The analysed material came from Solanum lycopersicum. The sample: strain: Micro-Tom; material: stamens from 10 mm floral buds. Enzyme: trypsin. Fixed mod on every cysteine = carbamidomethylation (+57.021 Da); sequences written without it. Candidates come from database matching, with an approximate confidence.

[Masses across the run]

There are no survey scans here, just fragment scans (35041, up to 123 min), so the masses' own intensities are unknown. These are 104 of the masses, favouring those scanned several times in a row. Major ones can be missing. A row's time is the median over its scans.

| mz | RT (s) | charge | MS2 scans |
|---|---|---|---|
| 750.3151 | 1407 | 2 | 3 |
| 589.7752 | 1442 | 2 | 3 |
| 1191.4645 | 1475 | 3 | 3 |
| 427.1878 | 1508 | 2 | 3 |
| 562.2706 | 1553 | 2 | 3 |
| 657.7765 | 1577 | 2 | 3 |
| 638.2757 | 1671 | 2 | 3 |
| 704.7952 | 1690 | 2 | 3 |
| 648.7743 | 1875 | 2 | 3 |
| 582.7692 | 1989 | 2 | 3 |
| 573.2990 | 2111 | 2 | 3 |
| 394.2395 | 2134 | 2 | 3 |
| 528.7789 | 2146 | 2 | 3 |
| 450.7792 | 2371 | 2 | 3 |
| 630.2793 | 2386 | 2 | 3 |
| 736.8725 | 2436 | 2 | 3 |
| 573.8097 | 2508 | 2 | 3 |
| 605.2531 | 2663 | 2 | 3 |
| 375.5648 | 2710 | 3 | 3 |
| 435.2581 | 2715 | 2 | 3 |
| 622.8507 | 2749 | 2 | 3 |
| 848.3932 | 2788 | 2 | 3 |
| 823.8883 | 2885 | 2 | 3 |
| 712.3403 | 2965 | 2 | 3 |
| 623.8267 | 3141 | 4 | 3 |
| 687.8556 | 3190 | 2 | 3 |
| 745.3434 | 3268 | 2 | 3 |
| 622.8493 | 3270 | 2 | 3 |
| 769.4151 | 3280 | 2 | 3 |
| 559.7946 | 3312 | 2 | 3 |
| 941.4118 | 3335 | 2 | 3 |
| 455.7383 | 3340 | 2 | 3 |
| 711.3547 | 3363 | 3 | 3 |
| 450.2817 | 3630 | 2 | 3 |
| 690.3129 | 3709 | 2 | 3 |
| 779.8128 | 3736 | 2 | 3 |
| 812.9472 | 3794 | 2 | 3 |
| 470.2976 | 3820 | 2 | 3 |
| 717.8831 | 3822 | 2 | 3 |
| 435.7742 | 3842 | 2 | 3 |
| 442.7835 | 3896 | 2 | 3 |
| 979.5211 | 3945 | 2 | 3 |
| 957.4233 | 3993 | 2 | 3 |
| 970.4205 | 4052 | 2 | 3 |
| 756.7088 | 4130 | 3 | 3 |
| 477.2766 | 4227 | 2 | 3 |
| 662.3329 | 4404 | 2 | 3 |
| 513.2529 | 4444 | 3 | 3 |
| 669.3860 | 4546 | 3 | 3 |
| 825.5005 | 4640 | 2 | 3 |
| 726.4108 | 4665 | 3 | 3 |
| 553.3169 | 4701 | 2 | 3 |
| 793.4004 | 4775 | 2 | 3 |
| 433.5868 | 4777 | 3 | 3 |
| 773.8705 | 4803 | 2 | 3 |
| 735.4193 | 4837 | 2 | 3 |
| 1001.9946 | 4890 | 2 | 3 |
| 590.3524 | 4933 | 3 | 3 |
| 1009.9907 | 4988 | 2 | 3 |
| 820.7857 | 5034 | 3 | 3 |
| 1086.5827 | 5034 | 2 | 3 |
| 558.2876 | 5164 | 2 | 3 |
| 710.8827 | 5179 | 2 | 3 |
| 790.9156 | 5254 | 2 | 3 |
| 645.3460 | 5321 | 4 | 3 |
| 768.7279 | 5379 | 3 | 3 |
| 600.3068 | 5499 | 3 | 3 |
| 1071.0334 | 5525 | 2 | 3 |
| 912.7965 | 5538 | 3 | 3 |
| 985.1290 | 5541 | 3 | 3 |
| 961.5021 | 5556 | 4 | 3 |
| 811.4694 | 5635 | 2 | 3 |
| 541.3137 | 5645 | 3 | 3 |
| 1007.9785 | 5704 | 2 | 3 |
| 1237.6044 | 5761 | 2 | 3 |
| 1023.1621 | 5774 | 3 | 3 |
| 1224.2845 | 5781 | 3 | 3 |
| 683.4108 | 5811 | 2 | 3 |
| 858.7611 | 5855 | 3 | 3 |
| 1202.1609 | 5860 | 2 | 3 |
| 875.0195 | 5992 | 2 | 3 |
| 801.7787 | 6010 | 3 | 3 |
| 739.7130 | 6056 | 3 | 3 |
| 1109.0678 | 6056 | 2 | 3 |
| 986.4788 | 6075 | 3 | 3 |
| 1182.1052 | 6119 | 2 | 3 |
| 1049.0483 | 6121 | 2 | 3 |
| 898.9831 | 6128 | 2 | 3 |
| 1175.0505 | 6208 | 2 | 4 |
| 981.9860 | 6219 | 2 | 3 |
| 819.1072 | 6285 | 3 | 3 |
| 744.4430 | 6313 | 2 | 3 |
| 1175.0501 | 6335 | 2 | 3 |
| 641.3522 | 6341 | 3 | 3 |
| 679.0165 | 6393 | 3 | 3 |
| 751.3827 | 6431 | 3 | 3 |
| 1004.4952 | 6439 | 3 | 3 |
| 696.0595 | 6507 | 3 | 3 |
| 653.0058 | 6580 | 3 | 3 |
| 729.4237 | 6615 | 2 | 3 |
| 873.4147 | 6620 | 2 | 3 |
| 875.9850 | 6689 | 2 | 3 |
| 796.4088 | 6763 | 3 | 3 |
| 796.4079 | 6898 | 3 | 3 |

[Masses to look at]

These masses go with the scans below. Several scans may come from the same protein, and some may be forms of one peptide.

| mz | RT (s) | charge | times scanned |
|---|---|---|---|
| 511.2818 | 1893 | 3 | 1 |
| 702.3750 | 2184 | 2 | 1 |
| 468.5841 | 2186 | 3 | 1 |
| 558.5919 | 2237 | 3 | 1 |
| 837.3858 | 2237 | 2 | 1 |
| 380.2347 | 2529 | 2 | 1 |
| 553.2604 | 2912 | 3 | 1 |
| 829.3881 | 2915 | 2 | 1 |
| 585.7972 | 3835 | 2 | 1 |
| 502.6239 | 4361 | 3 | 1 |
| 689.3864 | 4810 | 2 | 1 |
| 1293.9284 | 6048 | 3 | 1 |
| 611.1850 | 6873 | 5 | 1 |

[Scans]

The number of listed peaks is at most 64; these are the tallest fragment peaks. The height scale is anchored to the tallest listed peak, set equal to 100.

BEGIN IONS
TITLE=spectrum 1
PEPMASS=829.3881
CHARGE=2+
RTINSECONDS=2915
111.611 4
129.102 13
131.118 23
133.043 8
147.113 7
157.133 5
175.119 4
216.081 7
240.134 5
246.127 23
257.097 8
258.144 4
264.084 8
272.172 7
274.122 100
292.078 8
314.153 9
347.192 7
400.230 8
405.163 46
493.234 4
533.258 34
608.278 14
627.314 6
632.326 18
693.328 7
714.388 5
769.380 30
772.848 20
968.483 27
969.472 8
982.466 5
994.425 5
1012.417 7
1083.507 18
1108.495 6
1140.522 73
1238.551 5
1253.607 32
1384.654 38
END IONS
Ranking:
1) ICMLGDAQHVGEAEK: near certain
Protein: Transmembrane 9 superfamily member (A0A3Q7GZT8)
Explained peaks: 147.113 y1, 347.192 y3, 533.258 y5, 632.326 y6, 769.380 y7, 968.483 y9, 1083.507 y10, 1140.522 y11, 1253.607 y12, 627.314 y12++, 1384.654 y13, 772.848 y14++, 274.122 b2, 405.163 b3, 129.102 y1-H2O, 258.144 y2-H2O, 1108.495 b10-NH3, 246.127 a2, 264.084 CM-CO internal, 292.078 CM internal, 133.043 immonium C(cam)

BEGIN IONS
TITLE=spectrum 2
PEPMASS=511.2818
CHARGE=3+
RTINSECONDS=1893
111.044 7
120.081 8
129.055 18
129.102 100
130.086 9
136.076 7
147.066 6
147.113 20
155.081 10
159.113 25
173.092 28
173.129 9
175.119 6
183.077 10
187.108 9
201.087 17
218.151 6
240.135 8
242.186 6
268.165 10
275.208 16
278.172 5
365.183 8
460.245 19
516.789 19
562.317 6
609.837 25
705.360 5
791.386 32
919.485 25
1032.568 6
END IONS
Ranking:
1) EAISVIKNDSAEKK: near certain
Protein: Transmembrane 9 superfamily member (A0A3Q7GZT8)
Explained peaks: 147.113 y1, 275.208 y2, 562.317 y5, 791.386 y7, 919.485 y8, 460.245 y8++, 1032.568 y9, 516.789 y9++, 609.837 y11++, 201.087 b2, 129.102 y1-H2O, 130.086 y1-NH3, 183.077 b2-H2O, 173.092 a2, 159.113 SV-CO internal, 187.108 SV internal, 242.186 IK internal

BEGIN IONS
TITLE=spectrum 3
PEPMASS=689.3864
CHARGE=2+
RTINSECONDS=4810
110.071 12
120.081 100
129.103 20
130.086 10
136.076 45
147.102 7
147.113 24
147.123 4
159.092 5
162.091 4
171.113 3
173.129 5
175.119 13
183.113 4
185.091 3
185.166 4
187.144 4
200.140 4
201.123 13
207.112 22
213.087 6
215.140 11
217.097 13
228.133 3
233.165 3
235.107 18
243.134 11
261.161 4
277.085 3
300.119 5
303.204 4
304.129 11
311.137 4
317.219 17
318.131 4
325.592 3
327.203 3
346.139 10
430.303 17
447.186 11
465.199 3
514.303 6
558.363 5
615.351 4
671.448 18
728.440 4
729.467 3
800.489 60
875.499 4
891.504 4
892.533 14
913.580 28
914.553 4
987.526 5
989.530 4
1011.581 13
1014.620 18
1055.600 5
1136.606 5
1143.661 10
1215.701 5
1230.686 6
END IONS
Ranking:
1) FSETIELQIGLK: near certain
Protein: Transmembrane 9 superfamily member (A0A3Q7GZT8)
Explained peaks: 147.113 y1, 317.219 y3, 430.303 y4, 558.363 y5, 671.448 y6, 800.489 y7, 913.580 y8, 1014.620 y9, 1143.661 y10, 1230.686 y11, 235.107 b2, 465.199 b4, 129.103 y1-H2O, 130.086 y1-NH3, 217.097 b2-H2O, 346.139 b3-H2O, 447.186 b4-H2O, 207.112 a2, 171.113 IG internal, 187.144 TI-CO internal, 215.140 TI internal, 243.134 IE internal, 300.119 SET-H2O internal, 318.131 SET internal, 120.081 immonium F

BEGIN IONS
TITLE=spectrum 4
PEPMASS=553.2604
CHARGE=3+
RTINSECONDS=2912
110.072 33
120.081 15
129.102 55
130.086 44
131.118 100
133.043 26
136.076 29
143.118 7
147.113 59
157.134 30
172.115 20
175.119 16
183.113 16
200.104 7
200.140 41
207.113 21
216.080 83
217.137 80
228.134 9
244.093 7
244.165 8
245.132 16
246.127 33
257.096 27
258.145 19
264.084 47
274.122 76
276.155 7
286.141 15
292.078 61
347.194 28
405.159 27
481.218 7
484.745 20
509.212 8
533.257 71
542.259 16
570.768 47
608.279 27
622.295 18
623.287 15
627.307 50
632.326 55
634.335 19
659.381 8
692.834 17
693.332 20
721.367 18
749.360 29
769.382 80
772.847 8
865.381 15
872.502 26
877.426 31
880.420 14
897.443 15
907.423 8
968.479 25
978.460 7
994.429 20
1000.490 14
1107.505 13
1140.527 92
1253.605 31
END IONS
The same neutral mass as scan 1, in a different charge state and at about the same time. Shared peaks include that scan's y5, y6, y7, y9, y11, y12, y12++ and y14++.
Ranking:
1) ICMLGDAQHVGEAEK: near certain
Protein: Transmembrane 9 superfamily member (A0A3Q7GZT8)
Explained peaks: 147.113 y1, 276.155 y2, 347.194 y3, 533.257 y5, 632.326 y6, 769.382 y7, 897.443 y8, 968.479 y9, 484.745 y9++, 542.259 y10++, 1140.527 y11, 570.768 y11++, 1253.605 y12, 627.307 y12++, 692.834 y13++, 772.847 y14++, 274.122 b2, 405.159 b3, 129.102 y1-H2O, 130.086 y1-NH3, 258.145 y2-H2O, 880.420 y8-NH3, 1107.505 b10-H2O, 246.127 a2, 200.104 AQ internal, 217.137 ML-CO internal, 244.093 GDA internal, 245.132 ML internal, 264.084 CM-CO internal, 286.141 LGD internal, 292.078 CM internal, 110.072 immonium H, 133.043 immonium C(cam), 693.332 y13++ isotope

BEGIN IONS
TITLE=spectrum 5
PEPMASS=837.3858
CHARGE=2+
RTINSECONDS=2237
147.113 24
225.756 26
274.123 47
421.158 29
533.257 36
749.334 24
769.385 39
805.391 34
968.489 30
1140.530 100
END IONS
Against scan 1, this peptide measures about 16.00 Da heavier. The peaks in common include scan 1's b2, y1, y5, y7, y9 and y11. Moved by the same mass: scan 1's b3 to 421.158.
Ranking:
1) ICM(+15.99)LGDAQHVGEAEK: near certain
Protein: Transmembrane 9 superfamily member (A0A3Q7GZT8)
Explained peaks: 147.113 y1, 533.257 y5, 769.385 y7, 968.489 y9, 1140.530 y11, 274.123 b2, 421.158 b3, 805.391 parent-CH4SO++

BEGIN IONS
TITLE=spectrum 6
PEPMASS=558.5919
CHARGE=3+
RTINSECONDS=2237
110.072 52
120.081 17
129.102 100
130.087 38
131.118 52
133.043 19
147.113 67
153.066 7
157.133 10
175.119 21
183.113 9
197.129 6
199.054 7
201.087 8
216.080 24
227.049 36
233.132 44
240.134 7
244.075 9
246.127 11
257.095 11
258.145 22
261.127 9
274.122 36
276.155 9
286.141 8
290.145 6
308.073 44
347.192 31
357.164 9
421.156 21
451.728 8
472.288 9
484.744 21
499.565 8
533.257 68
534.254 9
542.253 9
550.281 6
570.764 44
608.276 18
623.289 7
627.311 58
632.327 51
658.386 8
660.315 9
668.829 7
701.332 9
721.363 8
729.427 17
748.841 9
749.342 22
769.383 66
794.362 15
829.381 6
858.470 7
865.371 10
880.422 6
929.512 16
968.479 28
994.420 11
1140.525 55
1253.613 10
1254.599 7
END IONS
Same neutral mass as scan 5, at another charge and at about the same time. Recurring here: that scan's b2, b3, y1, y5, y7, y9 and y11.
Ranking:
1) ICM(+15.99)LGDAQHVGEAEK: near certain
Protein: Transmembrane 9 superfamily member (A0A3Q7GZT8)
Explained peaks: 147.113 y1, 276.155 y2, 347.192 y3, 533.257 y5, 632.327 y6, 769.383 y7, 968.479 y9, 484.744 y9++, 542.253 y10++, 1140.525 y11, 570.764 y11++, 1253.613 y12, 627.311 y12++, 274.122 b2, 421.156 b3, 129.102 y1-H2O, 130.087 y1-NH3, 258.145 y2-H2O, 880.422 y8-NH3, 246.127 a2, 201.087 EA internal, 233.132 M(+15.99)L-CO internal, 261.127 M(+15.99)L internal, 286.141 LGD internal, 308.073 CM(+15.99) internal, 110.072 immonium H, 133.043 immonium C(cam)

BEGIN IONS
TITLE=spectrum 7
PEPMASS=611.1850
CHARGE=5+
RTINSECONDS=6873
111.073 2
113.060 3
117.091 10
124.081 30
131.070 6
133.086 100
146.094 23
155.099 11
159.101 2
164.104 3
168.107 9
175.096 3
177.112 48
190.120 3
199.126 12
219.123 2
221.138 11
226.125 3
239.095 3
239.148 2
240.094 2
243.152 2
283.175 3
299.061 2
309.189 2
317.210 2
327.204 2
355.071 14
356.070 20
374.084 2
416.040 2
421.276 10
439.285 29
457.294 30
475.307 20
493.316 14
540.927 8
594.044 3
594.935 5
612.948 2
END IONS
Ranking: unidentified

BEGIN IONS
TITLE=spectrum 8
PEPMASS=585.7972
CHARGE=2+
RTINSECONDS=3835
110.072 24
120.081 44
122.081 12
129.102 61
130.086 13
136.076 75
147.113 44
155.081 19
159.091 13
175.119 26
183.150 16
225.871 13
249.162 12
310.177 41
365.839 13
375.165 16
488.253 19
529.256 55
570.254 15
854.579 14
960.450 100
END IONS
Ranking:
1) LPGGYIMEYK: near certain
Protein: Eukaryotic translation initiation factor NCBP (A0A3Q7IKW2)
Explained peaks: 147.113 y1, 310.177 y2, 570.254 y4, 960.450 y8, 529.256 y9++, 488.253 b5, 129.102 y1-H2O, 130.086 y1-NH3, 183.150 a2, 155.081 PG internal, 375.165 PGGY internal, 136.076 immonium Y

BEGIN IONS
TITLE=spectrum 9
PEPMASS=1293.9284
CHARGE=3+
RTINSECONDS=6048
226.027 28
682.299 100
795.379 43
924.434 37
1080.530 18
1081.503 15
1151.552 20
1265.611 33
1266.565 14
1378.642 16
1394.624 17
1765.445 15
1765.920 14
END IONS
Ranking:
1) LVCPDGVEHELEASSDTYILDAAENAGVELPYSCR: toss-up
Protein: Transmembrane 9 superfamily member (A0A3Q7GZT8), if the peptide is right
Explained peaks: 682.299 y5, 795.379 y6, 924.434 y7, 1080.530 y9, 1151.552 y10, 1265.611 y11, 1394.624 y12, 1378.642 b12

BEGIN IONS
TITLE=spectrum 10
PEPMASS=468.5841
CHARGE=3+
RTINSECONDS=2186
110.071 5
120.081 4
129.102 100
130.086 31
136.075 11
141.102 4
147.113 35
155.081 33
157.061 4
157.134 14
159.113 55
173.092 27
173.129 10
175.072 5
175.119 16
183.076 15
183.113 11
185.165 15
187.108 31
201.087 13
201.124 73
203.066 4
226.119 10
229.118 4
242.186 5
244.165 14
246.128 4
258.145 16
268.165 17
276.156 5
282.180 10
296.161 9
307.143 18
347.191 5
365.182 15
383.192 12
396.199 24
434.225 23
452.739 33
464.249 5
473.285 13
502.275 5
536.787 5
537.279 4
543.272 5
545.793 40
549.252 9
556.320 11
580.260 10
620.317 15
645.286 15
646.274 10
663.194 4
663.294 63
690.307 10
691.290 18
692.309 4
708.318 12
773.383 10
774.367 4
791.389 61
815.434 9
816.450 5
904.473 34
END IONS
Against scan 2, this peptide measures about 128.09 Da lighter. Shared peaks include that scan's b2 and y1. Shifted by that mass, divided by the ion's charge: that scan's y5 to 434.225 (y4 here), y7 to 663.294 (y6 here), y8 to 791.389 (y7 here), y8++ to 396.199 (y7++ here), y9 to 904.473 (y8 here).
Ranking:
1) EAISVIKNDSAEK: near certain
Protein: Transmembrane 9 superfamily member (A0A3Q7GZT8)
Explained peaks: 147.113 y1, 276.156 y2, 347.191 y3, 434.225 y4, 549.252 y5, 663.294 y6, 791.389 y7, 396.199 y7++, 904.473 y8, 452.739 y8++, 502.275 y9++, 545.793 y10++, 201.087 b2, 129.102 y1-H2O, 130.086 y1-NH3, 258.145 y2-H2O, 645.286 y6-H2O, 646.274 y6-NH3, 773.383 y7-H2O, 774.367 y7-NH3, 536.787 y10-H2O++, 537.279 y10-NH3++, 183.076 b2-H2O, 296.161 b3-H2O, 383.192 b4-H2O, 620.317 b12-H2O++, 173.092 a2, 159.113 SV-CO internal, 173.129 IS-CO internal, 175.072 DS-CO internal, 183.113 IS-H2O internal, 187.108 SV internal, 201.124 IS internal, 203.066 DS internal, 242.186 IK internal

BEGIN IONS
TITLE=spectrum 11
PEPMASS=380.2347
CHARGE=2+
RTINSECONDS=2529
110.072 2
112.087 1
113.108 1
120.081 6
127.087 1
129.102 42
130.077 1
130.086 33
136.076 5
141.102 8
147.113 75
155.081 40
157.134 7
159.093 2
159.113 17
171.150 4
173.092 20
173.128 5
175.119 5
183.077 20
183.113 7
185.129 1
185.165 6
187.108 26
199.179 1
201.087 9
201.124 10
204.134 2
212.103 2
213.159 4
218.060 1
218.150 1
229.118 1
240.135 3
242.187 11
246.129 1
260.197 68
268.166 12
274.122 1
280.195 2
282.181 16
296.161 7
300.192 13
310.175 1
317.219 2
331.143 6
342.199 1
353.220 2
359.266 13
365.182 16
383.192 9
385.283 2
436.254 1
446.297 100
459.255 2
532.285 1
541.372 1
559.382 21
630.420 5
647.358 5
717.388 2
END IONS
Compared with scan 10, this peptide measures about 644.28 Da lighter. Recurring here: that scan's b2 and y1. Shifted by that mass: that scan's y8 to 260.197 (y2 here).
Ranking:
1) EAISVIK: near certain
Protein: Transmembrane 9 superfamily member (A0A3Q7GZT8)
Explained peaks: 147.113 y1, 260.197 y2, 359.266 y3, 446.297 y4, 559.382 y5, 280.195 y5++, 630.420 y6, 201.087 b2, 129.102 y1-H2O, 130.086 y1-NH3, 242.187 y2-H2O, 541.372 y5-H2O, 183.077 b2-H2O, 296.161 b3-H2O, 383.192 b4-H2O, 173.092 a2, 157.134 AI-CO internal, 159.113 SV-CO internal, 173.128 IS-CO internal, 183.113 IS-H2O internal, 185.129 AI internal, 185.165 VI-CO internal, 187.108 SV internal, 201.124 IS internal, 213.159 VI internal, 282.181 ISV-H2O internal, 300.192 ISV internal

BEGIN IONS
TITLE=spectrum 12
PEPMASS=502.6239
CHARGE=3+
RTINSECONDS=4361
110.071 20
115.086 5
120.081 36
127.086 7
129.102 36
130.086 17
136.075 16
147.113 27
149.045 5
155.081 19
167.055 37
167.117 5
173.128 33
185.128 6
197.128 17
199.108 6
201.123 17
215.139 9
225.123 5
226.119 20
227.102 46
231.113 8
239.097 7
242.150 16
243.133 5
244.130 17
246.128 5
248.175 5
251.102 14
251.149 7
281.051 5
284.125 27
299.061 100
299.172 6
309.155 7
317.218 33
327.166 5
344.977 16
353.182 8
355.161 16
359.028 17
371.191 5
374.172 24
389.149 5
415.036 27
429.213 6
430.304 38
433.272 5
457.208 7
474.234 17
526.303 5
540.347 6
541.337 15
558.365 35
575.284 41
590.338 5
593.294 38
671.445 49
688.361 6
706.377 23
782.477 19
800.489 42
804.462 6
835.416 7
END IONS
Relative to scan 3, the neutral mass is about 128.09 Da heavier. Shared peaks include that scan's y1, y3, y4, y5, y6 and y7. Moved by the same mass: scan 3's b4 to 593.294 (b5 here).
Ranking:
1) KFSETIELQIGLK: near certain
Protein: Transmembrane 9 superfamily member (A0A3Q7GZT8)
Explained peaks: 147.113 y1, 317.218 y3, 430.304 y4, 558.365 y5, 671.445 y6, 800.489 y7, 593.294 b5, 706.377 b6, 835.416 b7, 129.102 y1-H2O, 130.086 y1-NH3, 541.337 y5-NH3, 782.477 y7-H2O, 474.234 b4-H2O, 575.284 b5-H2O, 688.361 b6-H2O, 248.175 a2, 299.172 QIG internal, 353.182 ELQ-H2O internal, 371.191 ELQ internal, 120.081 immonium F

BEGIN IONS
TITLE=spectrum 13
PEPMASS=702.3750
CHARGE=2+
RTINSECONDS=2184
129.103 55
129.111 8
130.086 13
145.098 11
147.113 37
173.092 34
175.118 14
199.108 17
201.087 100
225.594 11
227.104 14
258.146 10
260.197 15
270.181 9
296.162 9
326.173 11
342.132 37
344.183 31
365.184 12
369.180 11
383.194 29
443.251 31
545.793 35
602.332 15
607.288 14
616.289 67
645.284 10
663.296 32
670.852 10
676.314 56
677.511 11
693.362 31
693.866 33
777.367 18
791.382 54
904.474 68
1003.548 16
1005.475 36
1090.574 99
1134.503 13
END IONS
Same neutral mass as scan 10, at another charge and at about the same time. Shared peaks include that scan's b2, y1, y6, y7, y8 and y10++.
Ranking:
1) EAISVIKNDSAEK: near certain
Protein: Transmembrane 9 superfamily member (A0A3Q7GZT8)
Explained peaks: 147.113 y1, 663.296 y6, 791.382 y7, 904.474 y8, 1003.548 y9, 1090.574 y10, 545.793 y10++, 602.332 y11++, 201.087 b2, 129.103 y1-H2O, 130.086 y1-NH3, 258.146 y2-H2O, 645.284 y6-H2O, 296.162 b3-H2O, 383.194 b4-H2O, 173.092 a2, 693.362 parent-H2O++, 693.866 parent-NH3++

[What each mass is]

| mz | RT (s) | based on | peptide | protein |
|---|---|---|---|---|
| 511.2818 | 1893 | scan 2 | EAISVIKNDSAEKK | Transmembrane 9 superfamily member (A0A3Q7GZT8) |
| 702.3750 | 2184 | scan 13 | EAISVIKNDSAEK | Transmembrane 9 superfamily member (A0A3Q7GZT8) |
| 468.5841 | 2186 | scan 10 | EAISVIKNDSAEK | Transmembrane 9 superfamily member (A0A3Q7GZT8) |
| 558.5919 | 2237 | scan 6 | ICM(+15.99)LGDAQHVGEAEK | Transmembrane 9 superfamily member (A0A3Q7GZT8) |
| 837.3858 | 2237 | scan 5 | ICM(+15.99)LGDAQHVGEAEK | Transmembrane 9 superfamily member (A0A3Q7GZT8) |
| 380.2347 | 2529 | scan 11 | EAISVIK | Transmembrane 9 superfamily member (A0A3Q7GZT8) |
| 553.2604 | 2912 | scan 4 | ICMLGDAQHVGEAEK | Transmembrane 9 superfamily member (A0A3Q7GZT8) |
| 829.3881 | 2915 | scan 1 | ICMLGDAQHVGEAEK | Transmembrane 9 superfamily member (A0A3Q7GZT8) |
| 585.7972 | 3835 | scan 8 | LPGGYIMEYK | Eukaryotic translation initiation factor NCBP (A0A3Q7IKW2) |
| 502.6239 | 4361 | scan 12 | KFSETIELQIGLK | Transmembrane 9 superfamily member (A0A3Q7GZT8) |
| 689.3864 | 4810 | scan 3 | FSETIELQIGLK | Transmembrane 9 superfamily member (A0A3Q7GZT8) |
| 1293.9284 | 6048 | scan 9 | LVCPDGVEHELEASSDTYILDAAENAGVELPYSCR (uncertain) | Transmembrane 9 superfamily member (A0A3Q7GZT8), if the peptide is right |
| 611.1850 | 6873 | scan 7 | no label | - |

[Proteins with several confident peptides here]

- Scans 1, 2, 3, 4, 5, 6, 10, 11, 12 and 13: 6 peptides of Transmembrane 9 superfamily member (A0A3Q7GZT8). These scans cover residues 577-590, 592-604 and 630-644 of its 913 residues. Scan 9 may belong here too.